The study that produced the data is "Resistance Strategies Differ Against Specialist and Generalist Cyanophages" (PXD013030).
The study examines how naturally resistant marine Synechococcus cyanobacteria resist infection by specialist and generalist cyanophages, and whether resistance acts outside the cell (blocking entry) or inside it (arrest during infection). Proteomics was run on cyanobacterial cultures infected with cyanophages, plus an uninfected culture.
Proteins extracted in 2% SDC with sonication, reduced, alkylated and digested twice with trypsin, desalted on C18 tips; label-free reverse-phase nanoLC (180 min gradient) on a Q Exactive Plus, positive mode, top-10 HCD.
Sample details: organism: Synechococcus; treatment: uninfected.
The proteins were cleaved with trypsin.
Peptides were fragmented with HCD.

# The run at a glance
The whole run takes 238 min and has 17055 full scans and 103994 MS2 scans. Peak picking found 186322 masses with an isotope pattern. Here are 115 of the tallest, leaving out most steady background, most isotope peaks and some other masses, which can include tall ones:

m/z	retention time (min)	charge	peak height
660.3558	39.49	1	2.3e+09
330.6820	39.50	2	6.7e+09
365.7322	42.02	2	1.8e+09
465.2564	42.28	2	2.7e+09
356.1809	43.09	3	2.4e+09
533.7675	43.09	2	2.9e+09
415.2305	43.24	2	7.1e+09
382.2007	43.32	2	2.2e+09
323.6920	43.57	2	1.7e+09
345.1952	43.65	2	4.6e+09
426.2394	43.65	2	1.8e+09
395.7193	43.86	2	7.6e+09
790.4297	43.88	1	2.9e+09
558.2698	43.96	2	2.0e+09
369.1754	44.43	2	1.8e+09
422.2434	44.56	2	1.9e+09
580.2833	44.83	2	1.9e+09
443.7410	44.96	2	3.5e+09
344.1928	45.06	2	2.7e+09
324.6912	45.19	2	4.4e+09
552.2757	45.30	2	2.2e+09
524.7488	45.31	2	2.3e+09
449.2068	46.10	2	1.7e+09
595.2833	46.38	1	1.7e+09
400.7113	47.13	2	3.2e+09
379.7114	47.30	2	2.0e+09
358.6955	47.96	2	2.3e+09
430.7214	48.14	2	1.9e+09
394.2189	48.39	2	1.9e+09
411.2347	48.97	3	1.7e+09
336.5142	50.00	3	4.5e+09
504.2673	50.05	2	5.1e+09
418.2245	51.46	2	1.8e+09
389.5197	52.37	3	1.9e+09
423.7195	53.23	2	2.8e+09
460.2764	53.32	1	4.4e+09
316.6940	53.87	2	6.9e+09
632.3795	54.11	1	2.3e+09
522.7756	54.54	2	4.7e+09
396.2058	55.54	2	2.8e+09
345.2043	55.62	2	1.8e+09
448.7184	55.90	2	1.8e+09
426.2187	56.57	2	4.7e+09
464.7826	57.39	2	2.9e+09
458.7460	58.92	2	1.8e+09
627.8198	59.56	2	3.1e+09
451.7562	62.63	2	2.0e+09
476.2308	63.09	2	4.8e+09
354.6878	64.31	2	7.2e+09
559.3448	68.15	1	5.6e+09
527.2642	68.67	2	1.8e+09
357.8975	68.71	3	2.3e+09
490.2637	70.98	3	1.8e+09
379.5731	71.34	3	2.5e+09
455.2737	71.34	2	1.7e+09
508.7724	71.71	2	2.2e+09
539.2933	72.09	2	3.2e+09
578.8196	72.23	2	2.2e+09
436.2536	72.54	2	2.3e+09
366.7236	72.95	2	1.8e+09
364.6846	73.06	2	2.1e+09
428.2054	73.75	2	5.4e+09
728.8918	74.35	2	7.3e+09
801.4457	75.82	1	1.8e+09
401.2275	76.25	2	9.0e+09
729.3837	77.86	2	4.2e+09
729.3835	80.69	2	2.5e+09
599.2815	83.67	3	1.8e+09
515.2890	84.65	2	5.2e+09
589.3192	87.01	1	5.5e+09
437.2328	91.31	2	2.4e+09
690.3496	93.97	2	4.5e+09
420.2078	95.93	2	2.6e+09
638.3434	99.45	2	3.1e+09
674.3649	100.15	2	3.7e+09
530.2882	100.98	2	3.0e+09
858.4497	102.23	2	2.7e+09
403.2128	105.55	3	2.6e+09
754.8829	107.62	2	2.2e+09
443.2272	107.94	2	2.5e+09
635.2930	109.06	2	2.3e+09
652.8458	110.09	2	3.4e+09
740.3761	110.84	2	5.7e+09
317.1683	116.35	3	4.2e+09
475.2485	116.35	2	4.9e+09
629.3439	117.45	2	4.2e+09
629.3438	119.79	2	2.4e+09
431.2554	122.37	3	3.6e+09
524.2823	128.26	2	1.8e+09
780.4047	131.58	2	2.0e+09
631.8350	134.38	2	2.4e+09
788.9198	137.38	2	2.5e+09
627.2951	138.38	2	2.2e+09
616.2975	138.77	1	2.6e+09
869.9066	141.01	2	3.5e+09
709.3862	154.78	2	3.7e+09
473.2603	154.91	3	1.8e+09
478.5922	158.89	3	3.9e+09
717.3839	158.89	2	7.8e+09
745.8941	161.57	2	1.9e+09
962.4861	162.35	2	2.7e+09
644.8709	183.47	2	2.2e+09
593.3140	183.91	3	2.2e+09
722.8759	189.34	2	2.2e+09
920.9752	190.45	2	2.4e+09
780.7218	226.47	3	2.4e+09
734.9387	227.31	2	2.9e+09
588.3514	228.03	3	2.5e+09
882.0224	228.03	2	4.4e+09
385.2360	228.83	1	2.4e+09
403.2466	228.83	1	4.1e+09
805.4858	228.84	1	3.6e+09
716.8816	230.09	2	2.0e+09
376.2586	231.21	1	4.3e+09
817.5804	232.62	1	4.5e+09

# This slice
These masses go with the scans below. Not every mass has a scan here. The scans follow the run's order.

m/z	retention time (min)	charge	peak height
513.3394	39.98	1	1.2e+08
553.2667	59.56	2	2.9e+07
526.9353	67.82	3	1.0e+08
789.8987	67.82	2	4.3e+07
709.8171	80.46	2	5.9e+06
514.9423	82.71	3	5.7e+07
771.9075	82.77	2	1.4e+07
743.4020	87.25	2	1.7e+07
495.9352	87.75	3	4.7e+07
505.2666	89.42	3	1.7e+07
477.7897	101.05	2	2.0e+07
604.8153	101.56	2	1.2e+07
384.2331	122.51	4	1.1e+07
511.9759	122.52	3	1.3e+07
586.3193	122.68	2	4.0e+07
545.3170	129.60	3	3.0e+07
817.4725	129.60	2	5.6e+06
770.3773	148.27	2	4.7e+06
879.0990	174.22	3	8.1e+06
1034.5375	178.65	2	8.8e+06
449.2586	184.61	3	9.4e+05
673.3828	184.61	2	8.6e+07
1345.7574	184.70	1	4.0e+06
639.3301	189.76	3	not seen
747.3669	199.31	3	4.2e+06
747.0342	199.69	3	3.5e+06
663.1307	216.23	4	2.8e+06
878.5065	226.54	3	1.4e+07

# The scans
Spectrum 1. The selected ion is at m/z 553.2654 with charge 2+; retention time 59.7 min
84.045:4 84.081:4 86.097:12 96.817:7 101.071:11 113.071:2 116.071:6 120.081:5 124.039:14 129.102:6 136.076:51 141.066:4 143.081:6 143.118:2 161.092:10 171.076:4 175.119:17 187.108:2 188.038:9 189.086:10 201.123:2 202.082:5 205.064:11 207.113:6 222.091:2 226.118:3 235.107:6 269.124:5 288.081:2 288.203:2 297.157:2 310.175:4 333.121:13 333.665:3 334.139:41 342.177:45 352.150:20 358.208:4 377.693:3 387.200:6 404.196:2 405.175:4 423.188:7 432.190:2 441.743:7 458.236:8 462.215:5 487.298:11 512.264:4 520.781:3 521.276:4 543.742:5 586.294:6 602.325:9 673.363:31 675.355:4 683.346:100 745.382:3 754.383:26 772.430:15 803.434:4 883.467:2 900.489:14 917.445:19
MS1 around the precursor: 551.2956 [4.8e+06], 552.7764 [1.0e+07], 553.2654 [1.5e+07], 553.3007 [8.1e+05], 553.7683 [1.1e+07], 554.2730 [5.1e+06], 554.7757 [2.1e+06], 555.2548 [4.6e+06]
Peak identities:
| m/z | ion |
|---|---|
| 175.119 | y(1) |
| 387.200 | y(3) |
| 458.236 | y(4) |
| 586.294 | y(5) |
| 683.346 | y(6) |
| 342.177 | y(6)²⁺ |
| 754.383 | y(7) |
| 377.693 | y(7)²⁺ |
| 917.445 | y(8) |
| 189.086 | b(2) |
| 352.150 | b(3) |
| 423.188 | b(4) |
| 333.665 | y(6)-NH3²⁺ |
| 171.076 | b(2)-H2O |
| 334.139 | b(3)-H2O |
| 405.175 | b(4)-H2O |
| 161.092 | a(2) |
| 207.113 | YA-CO internal |
| 226.118 | PQ internal |
| 235.107 | YA internal |
| 297.157 | APQ internal |
| 84.045 | imm(Q-NH3) |
| 101.071 | imm(Q) |
| 136.076 | imm(Y) |
Sequence: STYAPQAPDR
Probability correct: 0.99
Apparently also in the isolation window: GM(+15.99)QVADAQLR, 2+, precursor 552.78. Ions: b(2) 205.064, y(2) 288.203, b(3) 333.121, b(4) 432.190, y(4) 487.298, y(5) 602.325, y(6) 673.363, y(7) 772.430, y(8) 900.489

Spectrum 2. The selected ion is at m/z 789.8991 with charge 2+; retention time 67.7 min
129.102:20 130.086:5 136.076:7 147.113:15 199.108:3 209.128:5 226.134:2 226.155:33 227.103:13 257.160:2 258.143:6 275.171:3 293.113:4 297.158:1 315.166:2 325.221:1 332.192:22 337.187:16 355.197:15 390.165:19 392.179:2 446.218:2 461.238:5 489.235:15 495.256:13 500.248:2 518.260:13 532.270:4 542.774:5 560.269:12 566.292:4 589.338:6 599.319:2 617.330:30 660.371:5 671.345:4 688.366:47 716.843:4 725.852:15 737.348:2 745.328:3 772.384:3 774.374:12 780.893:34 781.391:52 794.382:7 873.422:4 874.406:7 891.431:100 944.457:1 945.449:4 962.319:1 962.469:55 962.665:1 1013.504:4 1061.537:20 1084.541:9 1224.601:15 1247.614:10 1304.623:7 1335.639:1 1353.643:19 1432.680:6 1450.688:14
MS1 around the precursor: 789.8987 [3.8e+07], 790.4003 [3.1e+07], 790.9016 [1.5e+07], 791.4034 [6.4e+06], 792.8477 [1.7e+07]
Peak identities:
| m/z | ion |
|---|---|
| 147.113 | y(1) |
| 275.171 | y(2) |
| 332.192 | y(3) |
| 495.256 | y(4) |
| 566.292 | y(5) |
| 794.382 | y(8) |
| 891.431 | y(9) |
| 446.218 | y(9)²⁺ |
| 962.469 | y(10) |
| 1061.537 | y(11) |
| 1224.601 | y(12) |
| 1353.643 | y(13) |
| 1450.688 | y(14) |
| 725.852 | y(14)²⁺ |
| 226.155 | b(2) |
| 355.197 | b(3) |
| 518.260 | b(4) |
| 617.330 | b(5) |
| 688.366 | b(6) |
| 1013.504 | b(10) |
| 1084.541 | b(11) |
| 542.774 | b(11)²⁺ |
| 1247.614 | b(12) |
| 1304.623 | b(13) |
| 1432.680 | b(14) |
| 716.843 | b(14)²⁺ |
| 129.102 | y(1)-H2O |
| 130.086 | y(1)-NH3 |
| 257.160 | y(2)-H2O |
| 258.143 | y(2)-NH3 |
| 315.166 | y(3)-NH3 |
| 874.406 | y(9)-NH3 |
| 945.449 | y(10)-NH3 |
| 1335.639 | y(13)-H2O |
| 209.128 | b(2)-NH3 |
| 337.187 | b(3)-H2O |
| 500.248 | b(4)-H2O |
| 599.319 | b(5)-H2O |
| 671.345 | b(6)-NH3 |
| 589.338 | a(5) |
| 660.371 | a(6) |
| 780.893 | precursor-H2O²⁺ |
| 781.391 | precursor-NH3²⁺ |
| 199.108 | PE-CO internal |
| 227.103 | PE internal |
| 293.113 | EY internal |
| 390.165 | PEY internal |
| 392.179 | EYV internal |
| 489.235 | PEYV internal |
| 560.269 | PEYVA internal |
| 136.076 | imm(Y) |
Sequence: KPEYVAPGGNAYGQK
Probability correct: 0.99

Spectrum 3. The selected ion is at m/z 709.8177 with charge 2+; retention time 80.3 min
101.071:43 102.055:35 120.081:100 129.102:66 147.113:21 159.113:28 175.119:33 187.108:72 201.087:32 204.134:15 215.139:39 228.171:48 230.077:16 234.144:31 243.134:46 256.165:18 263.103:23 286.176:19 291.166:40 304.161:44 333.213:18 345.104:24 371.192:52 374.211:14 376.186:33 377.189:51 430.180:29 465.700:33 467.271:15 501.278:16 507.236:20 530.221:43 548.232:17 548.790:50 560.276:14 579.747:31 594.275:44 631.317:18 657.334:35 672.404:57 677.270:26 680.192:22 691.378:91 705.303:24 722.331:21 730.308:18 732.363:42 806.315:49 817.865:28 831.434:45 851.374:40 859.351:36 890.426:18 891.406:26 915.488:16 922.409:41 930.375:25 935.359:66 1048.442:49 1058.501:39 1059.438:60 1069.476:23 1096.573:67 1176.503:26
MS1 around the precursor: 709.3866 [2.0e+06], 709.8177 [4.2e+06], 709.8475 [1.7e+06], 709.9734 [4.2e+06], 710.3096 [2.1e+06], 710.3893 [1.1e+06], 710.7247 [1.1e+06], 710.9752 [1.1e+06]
Peak identities:
| m/z | ion |
|---|---|
| 175.119 | y(1) |
| 304.161 | y(2) |
| 548.232 | y(4) |
| 677.270 | y(5) |
| 806.315 | y(6) |
| 935.359 | y(7) |
| 1048.442 | y(8) |
| 1176.503 | y(9) |
| 243.134 | b(2) |
| 371.192 | b(3) |
| 530.221 | y(4)-H2O |
| 579.747 | y(9)-H2O²⁺ |
| 215.139 | a(2) |
| 101.071 | imm(Q) |
| 102.055 | imm(E) |
Sequence: LEQLEEEEDER
Probability correct: 0.99

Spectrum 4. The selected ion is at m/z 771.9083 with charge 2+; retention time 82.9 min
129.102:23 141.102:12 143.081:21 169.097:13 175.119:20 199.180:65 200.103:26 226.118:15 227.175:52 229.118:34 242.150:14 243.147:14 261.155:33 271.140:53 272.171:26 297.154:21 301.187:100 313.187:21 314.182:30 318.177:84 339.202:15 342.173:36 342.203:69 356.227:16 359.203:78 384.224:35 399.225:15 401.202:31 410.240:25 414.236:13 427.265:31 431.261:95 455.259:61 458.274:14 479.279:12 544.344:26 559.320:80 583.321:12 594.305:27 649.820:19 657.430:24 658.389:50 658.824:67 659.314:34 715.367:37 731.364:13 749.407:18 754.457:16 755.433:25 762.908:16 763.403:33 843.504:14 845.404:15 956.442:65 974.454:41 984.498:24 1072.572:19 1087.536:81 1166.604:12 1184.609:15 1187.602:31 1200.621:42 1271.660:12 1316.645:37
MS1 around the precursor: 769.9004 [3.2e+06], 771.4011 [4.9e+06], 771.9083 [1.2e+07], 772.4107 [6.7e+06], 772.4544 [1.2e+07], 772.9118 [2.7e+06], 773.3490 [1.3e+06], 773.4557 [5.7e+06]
Peak identities:
| m/z | ion |
|---|---|
| 175.119 | y(1) |
| 272.171 | y(2) |
| 359.203 | y(3) |
| 458.274 | y(4) |
| 559.320 | y(5) |
| 658.389 | y(6) |
| 843.504 | y(7) |
| 479.279 | y(8)²⁺ |
| 1072.572 | y(9) |
| 1187.602 | y(10) |
| 594.305 | y(10)²⁺ |
| 1316.645 | y(11) |
| 658.824 | y(11)²⁺ |
| 715.367 | y(12)²⁺ |
| 227.175 | b(2) |
| 984.498 | b(8) |
| 1184.609 | b(10) |
| 342.173 | y(3)-NH3 |
| 649.820 | y(11)-H2O²⁺ |
| 1166.604 | b(10)-H2O |
| 199.180 | a(2) |
| 762.908 | precursor-H2O²⁺ |
| 763.403 | precursor-NH3²⁺ |
Sequence: LLEDDNK(+57.02)VTVSPR
Probability correct: 0.90

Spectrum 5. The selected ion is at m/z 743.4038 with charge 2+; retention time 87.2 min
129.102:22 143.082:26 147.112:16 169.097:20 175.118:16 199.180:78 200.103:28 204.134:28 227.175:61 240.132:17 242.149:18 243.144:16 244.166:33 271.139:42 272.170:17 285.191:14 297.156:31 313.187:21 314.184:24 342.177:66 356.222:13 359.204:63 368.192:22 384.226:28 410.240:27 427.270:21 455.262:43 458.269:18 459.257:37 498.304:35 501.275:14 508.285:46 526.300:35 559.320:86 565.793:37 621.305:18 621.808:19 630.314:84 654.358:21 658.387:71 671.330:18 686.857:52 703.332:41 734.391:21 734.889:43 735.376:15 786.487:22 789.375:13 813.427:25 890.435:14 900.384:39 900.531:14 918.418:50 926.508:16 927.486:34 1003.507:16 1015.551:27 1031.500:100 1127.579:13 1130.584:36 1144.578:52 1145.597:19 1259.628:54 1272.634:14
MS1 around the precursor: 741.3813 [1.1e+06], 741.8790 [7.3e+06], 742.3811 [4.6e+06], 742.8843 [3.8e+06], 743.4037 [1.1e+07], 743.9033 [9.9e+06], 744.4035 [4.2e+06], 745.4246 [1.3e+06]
Compared with scan 4, the neutral mass is about 57.01 Da lighter. Recurring here: that scan's b(2), y(1), y(2), y(3), y(4), y(5) and y(6). Shifted by that mass: that scan's b(8) to 927.486, b(10) to 1127.579, y(7) to 786.487, y(9) to 1015.551, y(10) to 1130.584.
Peak identities:
| m/z | ion |
|---|---|
| 175.118 | y(1) |
| 272.170 | y(2) |
| 359.204 | y(3) |
| 458.269 | y(4) |
| 559.320 | y(5) |
| 658.387 | y(6) |
| 786.487 | y(7) |
| 900.531 | y(8) |
| 1015.551 | y(9) |
| 508.285 | y(9)²⁺ |
| 1130.584 | y(10) |
| 565.793 | y(10)²⁺ |
| 1259.628 | y(11) |
| 630.314 | y(11)²⁺ |
| 686.857 | y(12)²⁺ |
| 227.175 | b(2) |
| 356.222 | b(3) |
| 927.486 | b(8) |
| 1127.579 | b(10) |
| 342.177 | y(3)-NH3 |
| 621.305 | y(11)-H2O²⁺ |
| 621.808 | y(11)-NH3²⁺ |
| 199.180 | a(2) |
| 734.391 | precursor-H2O²⁺ |
| 734.889 | precursor-NH3²⁺ |
| 243.144 | NK internal |
Sequence: LLEDDNKVTVSPR
Probability correct: 0.90

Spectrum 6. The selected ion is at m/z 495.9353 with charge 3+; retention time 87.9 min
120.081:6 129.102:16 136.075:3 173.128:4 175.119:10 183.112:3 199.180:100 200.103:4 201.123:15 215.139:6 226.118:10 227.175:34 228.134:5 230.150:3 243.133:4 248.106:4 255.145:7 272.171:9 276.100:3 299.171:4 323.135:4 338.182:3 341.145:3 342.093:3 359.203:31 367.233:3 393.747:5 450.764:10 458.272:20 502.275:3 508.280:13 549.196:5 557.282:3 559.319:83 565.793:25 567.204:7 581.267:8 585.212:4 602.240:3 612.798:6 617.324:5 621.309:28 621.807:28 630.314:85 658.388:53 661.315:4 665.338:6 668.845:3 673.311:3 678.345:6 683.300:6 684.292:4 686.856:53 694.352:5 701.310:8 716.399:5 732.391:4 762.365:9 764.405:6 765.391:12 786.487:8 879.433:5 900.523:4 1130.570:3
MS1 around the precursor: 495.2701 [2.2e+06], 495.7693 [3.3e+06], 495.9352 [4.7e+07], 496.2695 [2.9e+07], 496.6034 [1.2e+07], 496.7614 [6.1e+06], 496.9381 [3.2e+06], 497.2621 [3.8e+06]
Same neutral mass as scan 5, at another charge. Recurring here: that scan's y(6), y(7), y(8), y(9)²⁺, y(10), y(10)²⁺, y(11)²⁺ and y(12)²⁺.
Peak identities:
| m/z | ion |
|---|---|
| 175.119 | y(1) |
| 272.171 | y(2) |
| 359.203 | y(3) |
| 458.272 | y(4) |
| 559.319 | y(5) |
| 658.388 | y(6) |
| 786.487 | y(7) |
| 393.747 | y(7)²⁺ |
| 900.523 | y(8) |
| 450.764 | y(8)²⁺ |
| 508.280 | y(9)²⁺ |
| 1130.570 | y(10) |
| 565.793 | y(10)²⁺ |
| 630.314 | y(11)²⁺ |
| 686.856 | y(12)²⁺ |
| 227.175 | b(2) |
| 255.145 | y(2)-NH3 |
| 557.282 | y(10)-NH3²⁺ |
| 621.309 | y(11)-H2O²⁺ |
| 621.807 | y(11)-NH3²⁺ |
| 678.345 | y(12)-NH3²⁺ |
| 199.180 | a(2) |
| 173.128 | VT-CO internal |
| 183.112 | VT-H2O internal |
| 201.123 | VT internal |
| 215.139 | LE-CO internal |
| 243.133 | LE internal |
Sequence: LLEDDNKVTVSPR
Probability correct: 0.99

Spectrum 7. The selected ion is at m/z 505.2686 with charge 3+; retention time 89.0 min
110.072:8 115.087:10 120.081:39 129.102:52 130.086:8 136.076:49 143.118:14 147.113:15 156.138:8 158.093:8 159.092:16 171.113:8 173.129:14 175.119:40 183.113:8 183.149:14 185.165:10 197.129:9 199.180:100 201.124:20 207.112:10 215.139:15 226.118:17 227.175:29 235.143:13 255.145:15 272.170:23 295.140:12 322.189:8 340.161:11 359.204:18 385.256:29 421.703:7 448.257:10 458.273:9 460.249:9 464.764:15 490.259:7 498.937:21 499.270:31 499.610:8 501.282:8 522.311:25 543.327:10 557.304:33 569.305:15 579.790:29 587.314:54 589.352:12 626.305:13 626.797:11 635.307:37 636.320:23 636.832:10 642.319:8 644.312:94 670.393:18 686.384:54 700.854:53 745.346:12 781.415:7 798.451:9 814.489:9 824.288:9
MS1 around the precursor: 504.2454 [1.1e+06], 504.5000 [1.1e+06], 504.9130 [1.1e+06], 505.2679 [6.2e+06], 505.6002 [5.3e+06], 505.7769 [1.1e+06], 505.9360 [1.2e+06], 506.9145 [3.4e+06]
Compared with scan 5, this peptide measures about 27.99 Da heavier. Recurring here: scan 5's b(2), y(1), y(2), y(3) and y(4). Shifted by that mass, divided by the ion's charge: scan 5's y(5) to 587.314, y(6) to 686.384, y(10)²⁺ to 579.790, y(11)²⁺ to 644.312, y(12)²⁺ to 700.854.
Peak identities:
| m/z | ion |
|---|---|
| 175.119 | y(1) |
| 272.170 | y(2) |
| 359.204 | y(3) |
| 458.273 | y(4) |
| 587.314 | y(5) |
| 686.384 | y(6) |
| 464.764 | y(8)²⁺ |
| 579.790 | y(10)²⁺ |
| 644.312 | y(11)²⁺ |
| 700.854 | y(12)²⁺ |
| 227.175 | b(2) |
| 158.093 | y(1)-NH3 |
| 255.145 | y(2)-NH3 |
| 569.305 | y(5)-H2O |
| 635.307 | y(11)-H2O²⁺ |
| 199.180 | a(2) |
Sequence: LLEDDNKVT(+27.99)VSPR
Probability correct: 0.90

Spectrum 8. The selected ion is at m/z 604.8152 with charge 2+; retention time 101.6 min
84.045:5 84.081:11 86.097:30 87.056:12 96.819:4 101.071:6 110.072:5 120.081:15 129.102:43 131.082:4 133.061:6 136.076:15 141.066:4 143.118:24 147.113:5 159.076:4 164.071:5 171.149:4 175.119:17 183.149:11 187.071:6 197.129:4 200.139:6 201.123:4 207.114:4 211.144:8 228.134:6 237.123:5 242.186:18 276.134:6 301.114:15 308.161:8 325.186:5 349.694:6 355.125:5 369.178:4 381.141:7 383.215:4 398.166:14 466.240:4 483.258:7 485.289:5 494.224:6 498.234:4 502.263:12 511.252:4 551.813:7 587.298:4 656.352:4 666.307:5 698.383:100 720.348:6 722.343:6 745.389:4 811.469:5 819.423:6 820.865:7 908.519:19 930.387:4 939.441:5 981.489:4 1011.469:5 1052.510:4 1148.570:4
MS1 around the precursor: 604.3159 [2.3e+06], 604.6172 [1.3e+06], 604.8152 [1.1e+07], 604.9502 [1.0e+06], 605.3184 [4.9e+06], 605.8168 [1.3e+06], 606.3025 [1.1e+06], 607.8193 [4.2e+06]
Peak identities:
| m/z | ion |
|---|---|
| 175.119 | y(1) |
| 502.263 | y(4) |
| 698.383 | y(6) |
| 349.694 | y(6)²⁺ |
| 811.469 | y(7) |
| 908.519 | y(8) |
| 187.071 | b(2) |
| 301.114 | b(3) |
| 398.166 | b(4) |
| 511.252 | b(5) |
| 381.141 | b(4)-NH3 |
| 494.224 | b(5)-NH3 |
| 159.076 | a(2) |
| 483.258 | a(5) |
| 183.149 | PL-CO internal |
| 197.129 | PV internal |
| 211.144 | PL internal |
| 325.186 | NPL internal |
| 84.045 | imm(E-H2O) |
| 86.097 | imm(L/I) |
| 87.056 | imm(N) |
Sequence: ADNPLPVPTER
Probability correct: 0.99

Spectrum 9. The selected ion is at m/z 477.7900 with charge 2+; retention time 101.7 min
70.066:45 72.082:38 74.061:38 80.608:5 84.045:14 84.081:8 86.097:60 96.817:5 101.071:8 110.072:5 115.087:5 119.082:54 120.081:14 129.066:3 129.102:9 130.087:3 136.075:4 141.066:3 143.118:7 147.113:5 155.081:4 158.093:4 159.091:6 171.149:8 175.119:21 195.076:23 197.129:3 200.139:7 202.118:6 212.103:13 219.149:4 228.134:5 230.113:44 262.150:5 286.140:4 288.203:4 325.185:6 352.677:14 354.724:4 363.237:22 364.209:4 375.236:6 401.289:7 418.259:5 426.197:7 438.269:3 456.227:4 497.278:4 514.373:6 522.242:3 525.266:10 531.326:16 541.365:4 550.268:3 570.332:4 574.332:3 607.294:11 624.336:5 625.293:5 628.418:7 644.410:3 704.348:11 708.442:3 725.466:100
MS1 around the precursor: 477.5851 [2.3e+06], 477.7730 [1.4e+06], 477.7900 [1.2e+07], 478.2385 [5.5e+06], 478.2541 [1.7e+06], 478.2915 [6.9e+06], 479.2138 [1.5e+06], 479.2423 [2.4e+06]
Peak identities:
| m/z | ion |
|---|---|
| 175.119 | y(1) |
| 288.203 | y(2) |
| 401.289 | y(3) |
| 514.373 | y(4) |
| 628.418 | y(5) |
| 725.466 | y(6) |
| 363.237 | y(6)²⁺ |
| 230.113 | b(2) |
| 158.093 | y(1)-NH3 |
| 708.442 | y(6)-NH3 |
| 354.724 | y(6)-NH3²⁺ |
| 212.103 | b(2)-H2O |
| 74.061 | a(1) |
| 202.118 | a(2) |
| 200.139 | NL-CO internal |
| 228.134 | NL internal |
| 325.185 | PNL internal |
| 438.269 | PNLL internal |
| 70.066 | imm(P) |
| 84.045 | imm(Q-NH3) |
| 86.097 | imm(L/I) |
| 101.071 | imm(Q) |
Sequence: TQPNLLIR
Probability correct: 0.99

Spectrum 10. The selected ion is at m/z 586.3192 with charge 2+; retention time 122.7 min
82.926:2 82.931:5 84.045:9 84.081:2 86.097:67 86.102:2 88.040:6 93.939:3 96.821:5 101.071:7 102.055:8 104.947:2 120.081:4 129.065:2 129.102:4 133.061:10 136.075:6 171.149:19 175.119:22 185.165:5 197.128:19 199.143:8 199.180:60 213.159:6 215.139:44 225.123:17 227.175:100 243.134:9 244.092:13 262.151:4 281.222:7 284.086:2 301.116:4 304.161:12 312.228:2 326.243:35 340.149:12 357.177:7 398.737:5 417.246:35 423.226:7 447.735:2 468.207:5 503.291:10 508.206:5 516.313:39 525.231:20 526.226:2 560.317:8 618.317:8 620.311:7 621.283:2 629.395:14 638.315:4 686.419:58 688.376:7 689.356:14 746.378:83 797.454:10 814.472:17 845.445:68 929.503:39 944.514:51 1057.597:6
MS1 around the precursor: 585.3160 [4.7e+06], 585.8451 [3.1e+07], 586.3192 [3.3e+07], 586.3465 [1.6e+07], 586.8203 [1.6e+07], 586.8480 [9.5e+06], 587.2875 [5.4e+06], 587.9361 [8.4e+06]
Peak identities:
| m/z | ion |
|---|---|
| 175.119 | y(1) |
| 304.161 | y(2) |
| 417.246 | y(3) |
| 516.313 | y(4) |
| 629.395 | y(5) |
| 686.419 | y(6) |
| 814.472 | y(7) |
| 929.503 | y(8) |
| 243.134 | b(2) |
| 797.454 | y(7)-NH3 |
| 398.737 | y(7)-H2O²⁺ |
| 225.123 | b(2)-H2O |
| 340.149 | b(3)-H2O |
| 468.207 | b(4)-H2O |
| 525.231 | b(5)-H2O |
| 638.315 | b(6)-H2O |
| 102.055 | a(1) |
| 215.139 | a(2) |
| 185.165 | LV-CO internal |
| 213.159 | LV internal |
| 244.092 | DQ internal |
| 301.116 | DQG internal |
| 357.177 | LDQ internal |
| 84.045 | imm(E-H2O) |
| 86.097 | imm(L/I) |
| 88.040 | imm(D) |
| 101.071 | imm(Q) |
Sequence: ELDQGLVLER
Probability correct: 0.99
Apparently also in the isolation window: ILVVGADQLSR, 2+, precursor 585.84. Ions: b(2) 227.175, y(2) 262.151, b(3) 326.243, y(4) 503.291, y(5) 618.317, y(6) 689.356, y(7) 746.378, y(8) 845.445, y(9) 944.514, y(10) 1057.597

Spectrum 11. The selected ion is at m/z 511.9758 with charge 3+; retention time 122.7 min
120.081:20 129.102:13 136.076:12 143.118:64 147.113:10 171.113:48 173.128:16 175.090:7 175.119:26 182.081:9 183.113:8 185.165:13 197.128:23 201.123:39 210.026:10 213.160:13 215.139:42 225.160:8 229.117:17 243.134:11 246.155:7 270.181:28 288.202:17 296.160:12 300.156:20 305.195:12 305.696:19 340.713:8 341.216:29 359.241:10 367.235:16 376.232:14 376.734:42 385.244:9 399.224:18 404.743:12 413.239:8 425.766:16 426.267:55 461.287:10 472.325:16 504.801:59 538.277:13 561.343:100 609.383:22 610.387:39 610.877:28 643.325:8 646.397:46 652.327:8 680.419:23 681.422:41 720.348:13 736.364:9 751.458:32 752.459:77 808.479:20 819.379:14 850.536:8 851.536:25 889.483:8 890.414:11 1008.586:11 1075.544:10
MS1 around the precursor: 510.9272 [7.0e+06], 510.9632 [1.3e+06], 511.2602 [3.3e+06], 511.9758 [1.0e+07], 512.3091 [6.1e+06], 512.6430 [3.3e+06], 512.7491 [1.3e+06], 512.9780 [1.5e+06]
Peak identities:
| m/z | ion |
|---|---|
| 147.113 | y(1) |
| 751.458 | y(6) |
| 376.232 | y(6)²⁺ |
| 808.479 | y(7) |
| 404.743 | y(7)²⁺ |
| 461.287 | y(8)²⁺ |
| 1008.586 | y(9) |
| 504.801 | y(9)²⁺ |
| 561.343 | y(10)²⁺ |
| 610.877 | y(11)²⁺ |
| 646.397 | y(12)²⁺ |
| 243.134 | b(2) |
| 413.239 | b(4) |
| 129.102 | y(1)-H2O |
| 296.160 | b(3)-H2O |
| 215.139 | a(2) |
| 385.244 | a(4) |
Sequence: ELAVISIGHRPTLK
Probability correct: 0.99

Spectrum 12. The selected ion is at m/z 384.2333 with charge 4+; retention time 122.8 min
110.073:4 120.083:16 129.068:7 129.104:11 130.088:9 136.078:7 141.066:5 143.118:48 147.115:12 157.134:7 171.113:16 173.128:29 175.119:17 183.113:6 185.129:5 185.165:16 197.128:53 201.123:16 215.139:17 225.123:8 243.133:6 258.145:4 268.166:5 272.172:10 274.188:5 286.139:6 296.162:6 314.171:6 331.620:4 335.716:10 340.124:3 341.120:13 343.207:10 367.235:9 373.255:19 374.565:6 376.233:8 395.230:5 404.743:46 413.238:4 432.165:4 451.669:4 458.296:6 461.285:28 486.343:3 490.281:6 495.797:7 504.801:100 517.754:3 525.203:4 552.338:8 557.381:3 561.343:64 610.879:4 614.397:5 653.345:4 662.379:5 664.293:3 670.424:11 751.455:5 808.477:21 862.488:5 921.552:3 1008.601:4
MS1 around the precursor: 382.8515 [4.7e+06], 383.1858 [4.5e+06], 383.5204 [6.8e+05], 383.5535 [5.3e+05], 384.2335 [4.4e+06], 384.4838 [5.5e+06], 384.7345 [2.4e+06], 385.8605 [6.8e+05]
The same neutral mass as scan 11, in a different charge state and at about the same time. Shared peaks include scan 11's y(6)²⁺, y(7), y(7)²⁺, y(8)²⁺, y(9), y(9)²⁺, y(10)²⁺ and y(11)²⁺.
Peak identities:
| m/z | ion |
|---|---|
| 147.115 | y(1) |
| 458.296 | y(4) |
| 614.397 | y(5) |
| 751.455 | y(6) |
| 376.233 | y(6)²⁺ |
| 808.477 | y(7) |
| 404.743 | y(7)²⁺ |
| 921.552 | y(8) |
| 461.285 | y(8)²⁺ |
| 1008.601 | y(9) |
| 504.801 | y(9)²⁺ |
| 561.343 | y(10)²⁺ |
| 374.565 | y(10)³⁺ |
| 610.879 | y(11)²⁺ |
| 243.133 | b(2) |
| 314.171 | b(3) |
| 413.238 | b(4) |
| 130.088 | y(1)-NH3 |
| 495.797 | y(9)-H2O²⁺ |
| 552.338 | y(10)-H2O²⁺ |
| 225.123 | b(2)-H2O |
| 296.162 | b(3)-H2O |
| 395.230 | b(4)-H2O |
| 215.139 | a(2) |
| 143.118 | AV-CO internal |
| 157.134 | LA-CO internal |
| 171.113 | AV internal |
| 173.128 | IS-CO internal |
| 183.113 | IS-H2O internal |
| 185.129 | LA internal |
| 201.123 | IS internal |
| 258.145 | SIG internal |
| 110.073 | imm(H) |
Sequence: ELAVISIGHRPTLK
Probability correct: 0.99

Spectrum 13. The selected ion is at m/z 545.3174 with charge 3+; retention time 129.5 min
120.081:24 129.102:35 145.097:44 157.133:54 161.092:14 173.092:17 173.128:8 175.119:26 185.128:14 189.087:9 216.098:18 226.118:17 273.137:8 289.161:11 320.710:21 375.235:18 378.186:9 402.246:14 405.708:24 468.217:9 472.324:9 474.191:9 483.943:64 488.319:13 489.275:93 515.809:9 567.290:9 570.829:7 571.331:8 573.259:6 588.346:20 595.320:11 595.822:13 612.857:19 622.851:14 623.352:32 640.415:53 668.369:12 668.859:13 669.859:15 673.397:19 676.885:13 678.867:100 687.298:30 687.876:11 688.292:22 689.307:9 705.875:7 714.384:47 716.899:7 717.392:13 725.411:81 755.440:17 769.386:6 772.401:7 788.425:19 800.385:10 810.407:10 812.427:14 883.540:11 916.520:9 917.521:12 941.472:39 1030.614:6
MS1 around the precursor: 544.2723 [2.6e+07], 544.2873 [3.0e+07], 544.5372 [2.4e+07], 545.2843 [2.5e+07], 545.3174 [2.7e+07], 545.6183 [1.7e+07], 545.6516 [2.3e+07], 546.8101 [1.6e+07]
Peak identities:
| m/z | ion |
|---|---|
| 175.119 | y(1) |
| 472.324 | y(4) |
| 640.415 | y(6) |
| 320.710 | y(6)²⁺ |
| 755.440 | y(7) |
| 883.540 | y(8) |
| 612.857 | y(12)²⁺ |
| 676.885 | y(13)²⁺ |
| 725.411 | y(14)²⁺ |
| 483.943 | y(14)³⁺ |
| 185.128 | b(2) |
| 668.369 | y(13)-NH3²⁺ |
| 716.899 | y(14)-NH3²⁺ |
| 157.133 | a(2) |
| 468.217 | PQGNA internal |
| 567.290 | PQGNAV internal |
Sequence: ALPQGNAVKDPAAILR
Probability correct: 0.99

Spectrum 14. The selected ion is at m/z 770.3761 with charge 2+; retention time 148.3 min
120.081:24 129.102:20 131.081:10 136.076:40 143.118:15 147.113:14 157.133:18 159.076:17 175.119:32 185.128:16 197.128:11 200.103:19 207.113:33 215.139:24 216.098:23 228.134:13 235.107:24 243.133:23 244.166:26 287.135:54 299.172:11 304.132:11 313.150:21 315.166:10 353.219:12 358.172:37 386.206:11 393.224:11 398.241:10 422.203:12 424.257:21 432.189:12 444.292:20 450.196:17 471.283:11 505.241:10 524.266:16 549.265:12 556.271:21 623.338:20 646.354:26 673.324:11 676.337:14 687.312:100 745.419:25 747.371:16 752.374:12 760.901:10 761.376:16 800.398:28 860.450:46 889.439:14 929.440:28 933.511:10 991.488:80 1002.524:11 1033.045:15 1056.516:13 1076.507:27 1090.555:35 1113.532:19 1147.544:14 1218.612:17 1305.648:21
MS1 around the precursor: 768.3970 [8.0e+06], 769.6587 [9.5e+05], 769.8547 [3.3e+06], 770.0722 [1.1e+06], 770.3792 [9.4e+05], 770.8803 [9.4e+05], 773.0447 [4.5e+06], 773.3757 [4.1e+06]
Peak identities:
| m/z | ion |
|---|---|
| 175.119 | y(1) |
| 444.292 | y(4) |
| 646.354 | y(6) |
| 745.419 | y(7) |
| 860.450 | y(8) |
| 991.488 | y(9) |
| 1090.555 | y(10) |
| 1218.612 | y(12) |
| 1305.648 | y(13) |
| 235.107 | b(2) |
| 450.196 | b(5) |
| 549.265 | b(6) |
| 304.132 | b(3)-H2O |
| 432.189 | b(5)-H2O |
| 207.113 | a(2) |
| 422.203 | a(5) |
| 761.376 | precursor-H2O²⁺ |
| 216.098 | SGA internal |
| 228.134 | GAV internal |
| 315.166 | SGAV internal |
| 136.076 | imm(Y) |
Sequence: AYSGAVMDVSDGVLR
Probability correct: 0.99

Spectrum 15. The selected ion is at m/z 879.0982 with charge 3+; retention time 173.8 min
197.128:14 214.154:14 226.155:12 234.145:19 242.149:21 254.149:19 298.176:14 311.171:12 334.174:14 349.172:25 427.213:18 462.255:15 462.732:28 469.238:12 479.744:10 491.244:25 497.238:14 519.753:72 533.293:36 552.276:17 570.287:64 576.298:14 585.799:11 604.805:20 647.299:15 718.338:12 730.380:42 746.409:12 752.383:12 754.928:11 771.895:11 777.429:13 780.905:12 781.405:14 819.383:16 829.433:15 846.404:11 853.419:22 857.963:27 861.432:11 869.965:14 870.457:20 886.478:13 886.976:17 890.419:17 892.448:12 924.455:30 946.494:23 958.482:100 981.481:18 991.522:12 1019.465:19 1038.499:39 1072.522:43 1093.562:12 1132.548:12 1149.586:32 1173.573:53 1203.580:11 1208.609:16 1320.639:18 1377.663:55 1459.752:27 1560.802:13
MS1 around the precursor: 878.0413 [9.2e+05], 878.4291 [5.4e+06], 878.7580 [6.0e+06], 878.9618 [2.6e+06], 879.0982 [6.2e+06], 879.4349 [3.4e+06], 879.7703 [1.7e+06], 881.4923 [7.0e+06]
Peak identities:
| m/z | ion |
|---|---|
| 647.299 | y(6) |
| 718.338 | y(7) |
| 819.383 | y(8) |
| 890.419 | y(9) |
| 1019.465 | y(10) |
| 1132.548 | y(11) |
| 1203.580 | y(12) |
| 242.149 | b(2) |
| 585.799 | b(10)²⁺ |
| 752.383 | b(13)²⁺ |
| 214.154 | a(2) |
Sequence: IQVPFRDGEQVYAIEATAADGEQK
Probability correct: 0.90
Apparently also in the isolation window: VPTPNVSAVDLTFGPSR, 2+, precursor 878.97. Ions: b(2) 197.128, b(3) 298.176, y(7) 777.429, y(8) 892.448, y(9) 991.522, y(11) 1149.586, y(14) 1459.752, y(15) 1560.802

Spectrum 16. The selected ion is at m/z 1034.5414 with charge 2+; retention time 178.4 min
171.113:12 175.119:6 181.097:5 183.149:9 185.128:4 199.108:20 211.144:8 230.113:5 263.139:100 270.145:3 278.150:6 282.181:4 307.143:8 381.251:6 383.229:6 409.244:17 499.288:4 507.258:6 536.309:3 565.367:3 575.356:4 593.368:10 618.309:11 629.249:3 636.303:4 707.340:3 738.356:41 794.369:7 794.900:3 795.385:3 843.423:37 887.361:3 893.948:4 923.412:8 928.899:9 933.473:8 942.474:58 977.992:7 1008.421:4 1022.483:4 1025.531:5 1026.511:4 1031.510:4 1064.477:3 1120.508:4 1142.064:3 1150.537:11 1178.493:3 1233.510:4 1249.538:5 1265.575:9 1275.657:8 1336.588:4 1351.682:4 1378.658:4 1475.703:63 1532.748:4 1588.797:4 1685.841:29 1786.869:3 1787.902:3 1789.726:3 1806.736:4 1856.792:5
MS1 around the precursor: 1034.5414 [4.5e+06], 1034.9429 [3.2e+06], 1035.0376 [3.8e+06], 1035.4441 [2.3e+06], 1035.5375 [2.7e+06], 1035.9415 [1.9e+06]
Peak identities:
| m/z | ion |
|---|---|
| 307.143 | y(2) |
| 507.258 | y(4) |
| 636.303 | y(5) |
| 707.340 | y(6) |
| 794.369 | y(7) |
| 923.412 | y(8) |
| 1022.483 | y(9) |
| 1150.537 | y(10) |
| 1265.575 | y(11) |
| 1378.658 | y(12) |
| 1475.703 | y(13) |
| 738.356 | y(13)²⁺ |
| 1588.797 | y(14) |
| 794.900 | y(14)²⁺ |
| 1685.841 | y(15) |
| 843.423 | y(15)²⁺ |
| 893.948 | y(16)²⁺ |
| 942.474 | y(17)²⁺ |
| 977.992 | y(18)²⁺ |
| 185.128 | b(2) |
| 282.181 | b(3) |
| 383.229 | b(4) |
| 593.368 | b(6) |
| 933.473 | y(17)-H2O²⁺ |
| 575.356 | b(6)-H2O |
| 565.367 | a(6) |
| 1025.531 | precursor-H2O²⁺ |
| 171.113 | PT-CO internal |
| 181.097 | PT-H2O internal |
| 183.149 | PL-CO internal |
| 199.108 | PT internal |
| 211.144 | PL internal |
| 270.145 | APT internal |
| 409.244 | PTPL internal |
| 536.309 | PLPLD internal |
Sequence: LAPTPLPLDQVESAESLC(+57.02)K
Probability correct: 0.90

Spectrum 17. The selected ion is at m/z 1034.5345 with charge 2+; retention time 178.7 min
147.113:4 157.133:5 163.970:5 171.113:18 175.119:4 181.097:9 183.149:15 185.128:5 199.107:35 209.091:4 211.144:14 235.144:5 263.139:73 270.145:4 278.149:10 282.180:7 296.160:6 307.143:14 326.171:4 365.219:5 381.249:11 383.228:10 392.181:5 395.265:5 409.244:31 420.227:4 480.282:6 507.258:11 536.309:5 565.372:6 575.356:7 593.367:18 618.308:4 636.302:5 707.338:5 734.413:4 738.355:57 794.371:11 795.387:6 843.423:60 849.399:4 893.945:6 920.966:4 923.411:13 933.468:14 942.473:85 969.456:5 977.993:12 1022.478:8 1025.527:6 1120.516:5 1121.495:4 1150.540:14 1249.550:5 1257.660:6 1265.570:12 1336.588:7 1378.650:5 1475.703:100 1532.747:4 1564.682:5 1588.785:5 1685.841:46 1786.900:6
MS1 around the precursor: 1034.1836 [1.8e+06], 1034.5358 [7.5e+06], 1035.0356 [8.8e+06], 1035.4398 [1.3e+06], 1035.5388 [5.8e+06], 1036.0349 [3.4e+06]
The same precursor as scan 16 and at about the same time. Recurring here: that scan's y(13), y(13)²⁺, y(14), y(15), y(15)²⁺, y(16)²⁺, y(17)²⁺ and y(18)²⁺.
Peak identities:
| m/z | ion |
|---|---|
| 147.113 | y(1) |
| 307.143 | y(2) |
| 420.227 | y(3) |
| 507.258 | y(4) |
| 636.302 | y(5) |
| 707.338 | y(6) |
| 794.371 | y(7) |
| 923.411 | y(8) |
| 1022.478 | y(9) |
| 1150.540 | y(10) |
| 1265.570 | y(11) |
| 1378.650 | y(12) |
| 1475.703 | y(13) |
| 738.355 | y(13)²⁺ |
| 1588.785 | y(14) |
| 1685.841 | y(15) |
| 843.423 | y(15)²⁺ |
| 1786.900 | y(16) |
| 893.945 | y(16)²⁺ |
| 942.473 | y(17)²⁺ |
| 977.993 | y(18)²⁺ |
| 185.128 | b(2) |
| 282.180 | b(3) |
| 383.228 | b(4) |
| 480.282 | b(5) |
| 593.367 | b(6) |
| 933.468 | y(17)-H2O²⁺ |
| 365.219 | b(4)-H2O |
| 575.356 | b(6)-H2O |
| 1257.660 | b(12)-NH3 |
| 157.133 | a(2) |
| 565.372 | a(6) |
| 1025.527 | precursor-H2O²⁺ |
| 171.113 | PT-CO internal |
| 181.097 | PT-H2O internal |
| 183.149 | PL-CO internal |
| 199.107 | PT internal |
| 211.144 | PL internal |
| 270.145 | APT internal |
| 278.149 | PTP-H2O internal |
| 296.160 | PTP internal |
| 326.171 | PLD internal |
| 409.244 | PTPL internal |
| 536.309 | PLPLD internal |
Sequence: LAPTPLPLDQVESAESLC(+57.02)K
Probability correct: 0.99
Apparently also in the isolation window: YVEIDLSEGDVSLETEDR, 2+, precursor 1034.98. Ions: y(1) 175.119, b(2) 263.139, b(3) 392.181, y(7) 849.399, y(10) 1120.516, b(10) 1121.495, y(11) 1249.550, y(12) 1336.588

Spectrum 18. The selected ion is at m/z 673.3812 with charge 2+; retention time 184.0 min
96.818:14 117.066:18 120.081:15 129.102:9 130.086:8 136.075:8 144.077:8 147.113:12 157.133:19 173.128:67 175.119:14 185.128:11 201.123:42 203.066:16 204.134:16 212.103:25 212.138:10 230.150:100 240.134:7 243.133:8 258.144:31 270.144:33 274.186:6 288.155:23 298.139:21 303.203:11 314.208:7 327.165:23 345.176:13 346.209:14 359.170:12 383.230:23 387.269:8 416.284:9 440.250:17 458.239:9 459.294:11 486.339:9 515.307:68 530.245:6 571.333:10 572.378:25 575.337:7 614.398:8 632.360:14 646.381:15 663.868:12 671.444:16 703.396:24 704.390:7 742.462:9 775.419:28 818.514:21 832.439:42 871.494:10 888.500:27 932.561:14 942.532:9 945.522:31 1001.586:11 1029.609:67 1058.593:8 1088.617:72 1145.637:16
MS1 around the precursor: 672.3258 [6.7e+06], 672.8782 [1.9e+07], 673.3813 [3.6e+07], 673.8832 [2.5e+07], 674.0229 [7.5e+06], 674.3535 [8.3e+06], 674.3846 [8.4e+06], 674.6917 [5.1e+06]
Peak identities:
| m/z | ion |
|---|---|
| 147.113 | y(1) |
| 346.209 | y(4) |
| 459.294 | y(5) |
| 572.378 | y(6) |
| 671.444 | y(7) |
| 818.514 | y(8) |
| 932.561 | y(9) |
| 1029.609 | y(10) |
| 515.307 | y(10)²⁺ |
| 203.066 | b(2) |
| 129.102 | y(1)-H2O |
| 130.086 | y(1)-NH3 |
| 201.123 | y(2)-NH3 |
| 298.139 | b(3)-H2O |
| 288.155 | a(3) |
| 663.868 | precursor-H2O²⁺ |
| 359.170 | PNF internal |
| 458.239 | PNFV internal |
| 120.081 | imm(F) |
Sequence: DSLPNFVIIGAAK via the M+1 peak
Probability correct: 0.99

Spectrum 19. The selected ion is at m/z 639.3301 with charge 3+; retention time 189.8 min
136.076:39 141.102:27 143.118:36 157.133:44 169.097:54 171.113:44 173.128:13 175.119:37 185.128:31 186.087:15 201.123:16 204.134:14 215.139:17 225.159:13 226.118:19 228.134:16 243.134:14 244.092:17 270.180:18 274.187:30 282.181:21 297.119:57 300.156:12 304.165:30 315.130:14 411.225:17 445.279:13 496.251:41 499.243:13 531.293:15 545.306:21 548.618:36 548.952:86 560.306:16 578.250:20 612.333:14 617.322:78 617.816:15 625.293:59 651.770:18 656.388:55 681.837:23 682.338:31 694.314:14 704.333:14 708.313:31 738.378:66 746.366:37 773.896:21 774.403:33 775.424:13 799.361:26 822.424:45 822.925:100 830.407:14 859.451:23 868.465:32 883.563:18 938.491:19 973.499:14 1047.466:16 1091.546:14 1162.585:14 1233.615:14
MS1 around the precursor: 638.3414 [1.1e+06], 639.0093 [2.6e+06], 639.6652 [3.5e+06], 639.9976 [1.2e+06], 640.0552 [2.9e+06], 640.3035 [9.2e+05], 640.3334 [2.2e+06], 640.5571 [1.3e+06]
Peak identities:
| m/z | ion |
|---|---|
| 204.134 | y(2) |
| 445.279 | y(5) |
| 560.306 | y(6) |
| 617.322 | y(7) |
| 746.366 | y(8) |
| 859.451 | y(9) |
| 973.499 | y(10) |
| 1233.615 | y(12) |
| 185.128 | b(2) |
| 300.156 | b(3) |
| 499.243 | b(5) |
| 612.333 | b(6) |
| 830.407 | b(8) |
| 157.133 | a(2) |
Sequence: ALDQALAM(+15.99)LNLEGN(+0.98)GLAGK
Probability correct: 0.98

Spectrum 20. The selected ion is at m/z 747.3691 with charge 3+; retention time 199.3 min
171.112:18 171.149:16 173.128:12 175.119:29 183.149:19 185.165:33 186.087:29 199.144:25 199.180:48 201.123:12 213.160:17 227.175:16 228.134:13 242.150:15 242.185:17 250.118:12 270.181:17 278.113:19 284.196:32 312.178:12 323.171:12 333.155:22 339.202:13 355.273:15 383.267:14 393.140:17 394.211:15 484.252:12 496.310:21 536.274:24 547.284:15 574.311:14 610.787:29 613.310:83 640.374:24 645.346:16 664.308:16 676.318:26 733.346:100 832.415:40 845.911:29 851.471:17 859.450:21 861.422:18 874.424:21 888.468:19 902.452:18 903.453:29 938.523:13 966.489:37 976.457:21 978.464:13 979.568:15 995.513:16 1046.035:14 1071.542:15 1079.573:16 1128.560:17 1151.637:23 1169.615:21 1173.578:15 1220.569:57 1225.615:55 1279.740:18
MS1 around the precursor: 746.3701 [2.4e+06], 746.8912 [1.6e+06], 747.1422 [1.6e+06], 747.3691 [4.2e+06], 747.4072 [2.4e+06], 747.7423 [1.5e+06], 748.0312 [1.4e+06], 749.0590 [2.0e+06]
Peak identities:
| m/z | ion |
|---|---|
| 175.119 | y(1) |
| 312.178 | y(2) |
| 574.311 | y(4) |
| 645.346 | y(5) |
| 323.171 | y(5)²⁺ |
| 861.422 | y(7) |
| 976.457 | y(8) |
| 1220.569 | y(10) |
| 610.787 | y(10)²⁺ |
| 676.318 | y(11)²⁺ |
| 978.464 | y(16)²⁺ |
| 171.112 | b(2) |
| 284.196 | b(3) |
| 383.267 | b(4) |
| 888.468 | b(8) |
| 355.273 | a(4) |
| 270.181 | GLV internal |
| 393.140 | NYD internal |
Sequence: IGLVINYDMPFDSEAYVHR via the M+1 peak
Probability correct: 0.99

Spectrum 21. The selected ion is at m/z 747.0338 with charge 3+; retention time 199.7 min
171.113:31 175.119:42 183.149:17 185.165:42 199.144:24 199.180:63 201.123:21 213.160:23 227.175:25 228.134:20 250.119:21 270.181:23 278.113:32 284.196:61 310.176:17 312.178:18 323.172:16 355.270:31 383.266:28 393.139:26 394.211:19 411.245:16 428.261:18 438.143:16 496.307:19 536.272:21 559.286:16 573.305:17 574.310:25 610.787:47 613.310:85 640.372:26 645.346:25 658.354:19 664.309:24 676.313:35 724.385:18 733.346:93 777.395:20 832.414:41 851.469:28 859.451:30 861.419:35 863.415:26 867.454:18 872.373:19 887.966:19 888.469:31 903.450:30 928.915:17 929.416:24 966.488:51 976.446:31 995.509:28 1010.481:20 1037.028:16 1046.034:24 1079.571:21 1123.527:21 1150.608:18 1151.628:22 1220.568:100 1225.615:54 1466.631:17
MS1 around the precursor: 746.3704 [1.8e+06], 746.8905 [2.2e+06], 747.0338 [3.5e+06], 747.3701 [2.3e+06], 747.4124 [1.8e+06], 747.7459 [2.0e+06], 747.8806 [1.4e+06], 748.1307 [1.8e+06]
Peak identities:
| m/z | ion |
|---|---|
| 175.119 | y(1) |
| 312.178 | y(2) |
| 411.245 | y(3) |
| 574.310 | y(4) |
| 645.346 | y(5) |
| 861.419 | y(7) |
| 976.446 | y(8) |
| 1220.568 | y(10) |
| 610.787 | y(10)²⁺ |
| 676.313 | y(11)²⁺ |
| 1466.631 | y(12) |
| 872.373 | y(14)²⁺ |
| 928.915 | y(15)²⁺ |
| 171.113 | b(2) |
| 284.196 | b(3) |
| 383.266 | b(4) |
| 355.270 | a(4) |
| 270.181 | GLV internal |
| 393.139 | NYD internal |
| 929.416 | y(15)²⁺ 13C |
Sequence: IGLVINYDMPFDSEAYVHR
Probability correct: 0.99

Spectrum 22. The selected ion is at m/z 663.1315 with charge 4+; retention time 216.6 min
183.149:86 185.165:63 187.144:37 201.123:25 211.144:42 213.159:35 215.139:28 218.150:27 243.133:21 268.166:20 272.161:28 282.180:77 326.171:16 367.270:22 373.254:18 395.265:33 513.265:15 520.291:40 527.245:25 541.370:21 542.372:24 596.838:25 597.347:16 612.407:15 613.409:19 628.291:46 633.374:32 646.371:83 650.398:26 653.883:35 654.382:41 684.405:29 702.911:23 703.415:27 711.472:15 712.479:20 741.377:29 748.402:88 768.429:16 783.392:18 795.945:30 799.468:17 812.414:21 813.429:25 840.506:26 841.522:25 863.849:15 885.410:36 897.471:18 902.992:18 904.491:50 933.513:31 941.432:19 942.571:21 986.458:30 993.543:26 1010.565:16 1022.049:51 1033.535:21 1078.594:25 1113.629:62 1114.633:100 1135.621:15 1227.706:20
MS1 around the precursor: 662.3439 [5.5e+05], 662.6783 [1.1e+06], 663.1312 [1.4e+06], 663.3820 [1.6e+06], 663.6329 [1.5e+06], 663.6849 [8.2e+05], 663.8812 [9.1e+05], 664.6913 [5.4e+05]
Peak identities:
| m/z | ion |
|---|---|
| 373.254 | y(3) |
| 520.291 | y(4) |
| 633.374 | y(5) |
| 748.402 | y(6) |
| 904.491 | y(8) |
| 1033.535 | y(9) |
| 993.543 | y(18)²⁺ |
| 1022.049 | y(19)²⁺ |
| 1078.594 | y(20)²⁺ |
| 213.159 | b(2) |
| 702.911 | b(14)²⁺ |
| 684.405 | y(6)-CH4SO |
| 185.165 | a(2) |
| 268.166 | VPA internal |
| 282.180 | PAL internal |
| 326.171 | PEV internal |
| 395.265 | PALI internal |
| 703.415 | b(14)²⁺ 13C |
Sequence: IVPALIGASSLRPEVIEGVDLM(+15.99)VVR
Probability correct: 0.90

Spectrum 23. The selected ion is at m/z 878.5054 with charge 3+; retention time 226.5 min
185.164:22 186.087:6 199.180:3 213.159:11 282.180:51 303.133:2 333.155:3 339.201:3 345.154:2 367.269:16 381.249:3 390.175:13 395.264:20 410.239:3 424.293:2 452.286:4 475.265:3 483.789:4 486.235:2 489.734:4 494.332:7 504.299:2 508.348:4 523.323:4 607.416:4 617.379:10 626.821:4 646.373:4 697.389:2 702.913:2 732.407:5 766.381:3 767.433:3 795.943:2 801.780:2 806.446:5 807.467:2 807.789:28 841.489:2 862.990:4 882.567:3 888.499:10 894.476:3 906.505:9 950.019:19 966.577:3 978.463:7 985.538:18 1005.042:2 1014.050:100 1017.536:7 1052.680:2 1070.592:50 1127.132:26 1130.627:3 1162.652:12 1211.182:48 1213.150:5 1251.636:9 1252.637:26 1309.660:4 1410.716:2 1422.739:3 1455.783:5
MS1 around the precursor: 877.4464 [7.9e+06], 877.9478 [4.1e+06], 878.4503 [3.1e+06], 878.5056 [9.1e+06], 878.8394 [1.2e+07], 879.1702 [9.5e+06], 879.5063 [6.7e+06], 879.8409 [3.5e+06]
Compared with scan 22, the neutral mass is about 16.00 Da lighter. Recurring here: scan 22's b(2) and b(14)²⁺. Shifted by that mass: scan 22's y(4) to 504.299, y(5) to 617.379, y(6) to 732.407, y(8) to 888.499, y(9) to 1017.536.
Peak identities:
| m/z | ion |
|---|---|
| 504.299 | y(4) |
| 617.379 | y(5) |
| 732.407 | y(6) |
| 888.499 | y(8) |
| 1017.536 | y(9) |
| 1130.627 | y(10) |
| 1455.783 | y(13) |
| 806.446 | y(14)²⁺ |
| 862.990 | y(15)²⁺ |
| 906.505 | y(16)²⁺ |
| 950.019 | y(17)²⁺ |
| 985.538 | y(18)²⁺ |
| 1014.050 | y(19)²⁺ |
| 1070.592 | y(20)²⁺ |
| 1127.132 | y(21)²⁺ |
| 1162.652 | y(22)²⁺ |
| 1211.182 | y(23)²⁺ |
| 807.789 | y(23)³⁺ |
| 213.159 | b(2) |
| 381.249 | b(4) |
| 494.332 | b(5) |
| 607.416 | b(6) |
| 702.913 | b(14)²⁺ |
| 1005.042 | y(19)-H2O²⁺ |
| 185.164 | a(2) |
| 282.180 | PAL internal |
| 395.264 | PALI internal |
| 452.286 | PALIG internal |
| 523.323 | PALIGA internal |
Sequence: IVPALIGASSLRPEVIEGVDLMVVR
Probability correct: 0.99

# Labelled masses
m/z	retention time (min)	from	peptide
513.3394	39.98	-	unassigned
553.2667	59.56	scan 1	STYAPQAPDR
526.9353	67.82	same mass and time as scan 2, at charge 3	KPEYVAPGGNAYGQK
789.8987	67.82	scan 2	KPEYVAPGGNAYGQK
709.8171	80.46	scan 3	LEQLEEEEDER
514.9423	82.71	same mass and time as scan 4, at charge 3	LLEDDNK(+57.02)VTVSPR
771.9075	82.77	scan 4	LLEDDNK(+57.02)VTVSPR
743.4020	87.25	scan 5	LLEDDNKVTVSPR
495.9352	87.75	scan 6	LLEDDNKVTVSPR
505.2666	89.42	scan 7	LLEDDNKVT(+27.99)VSPR
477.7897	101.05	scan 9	TQPNLLIR
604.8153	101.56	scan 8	ADNPLPVPTER
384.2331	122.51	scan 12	ELAVISIGHRPTLK
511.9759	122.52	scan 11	ELAVISIGHRPTLK
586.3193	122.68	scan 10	ELDQGLVLER
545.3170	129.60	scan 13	ALPQGNAVKDPAAILR
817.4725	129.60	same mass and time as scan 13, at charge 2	ALPQGNAVKDPAAILR
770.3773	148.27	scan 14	AYSGAVMDVSDGVLR
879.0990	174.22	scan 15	IQVPFRDGEQVYAIEATAADGEQK
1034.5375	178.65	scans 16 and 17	LAPTPLPLDQVESAESLC(+57.02)K
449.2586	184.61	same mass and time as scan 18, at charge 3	DSLPNFVIIGAAK via the M+1 peak
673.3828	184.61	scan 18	DSLPNFVIIGAAK via the M+1 peak
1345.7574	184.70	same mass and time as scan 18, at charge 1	DSLPNFVIIGAAK via the M+1 peak
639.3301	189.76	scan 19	ALDQALAM(+15.99)LNLEGN(+0.98)GLAGK
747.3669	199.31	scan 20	IGLVINYDMPFDSEAYVHR via the M+1 peak
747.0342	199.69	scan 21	IGLVINYDMPFDSEAYVHR
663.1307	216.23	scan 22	IVPALIGASSLRPEVIEGVDLM(+15.99)VVR
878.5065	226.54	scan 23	IVPALIGASSLRPEVIEGVDLMVVR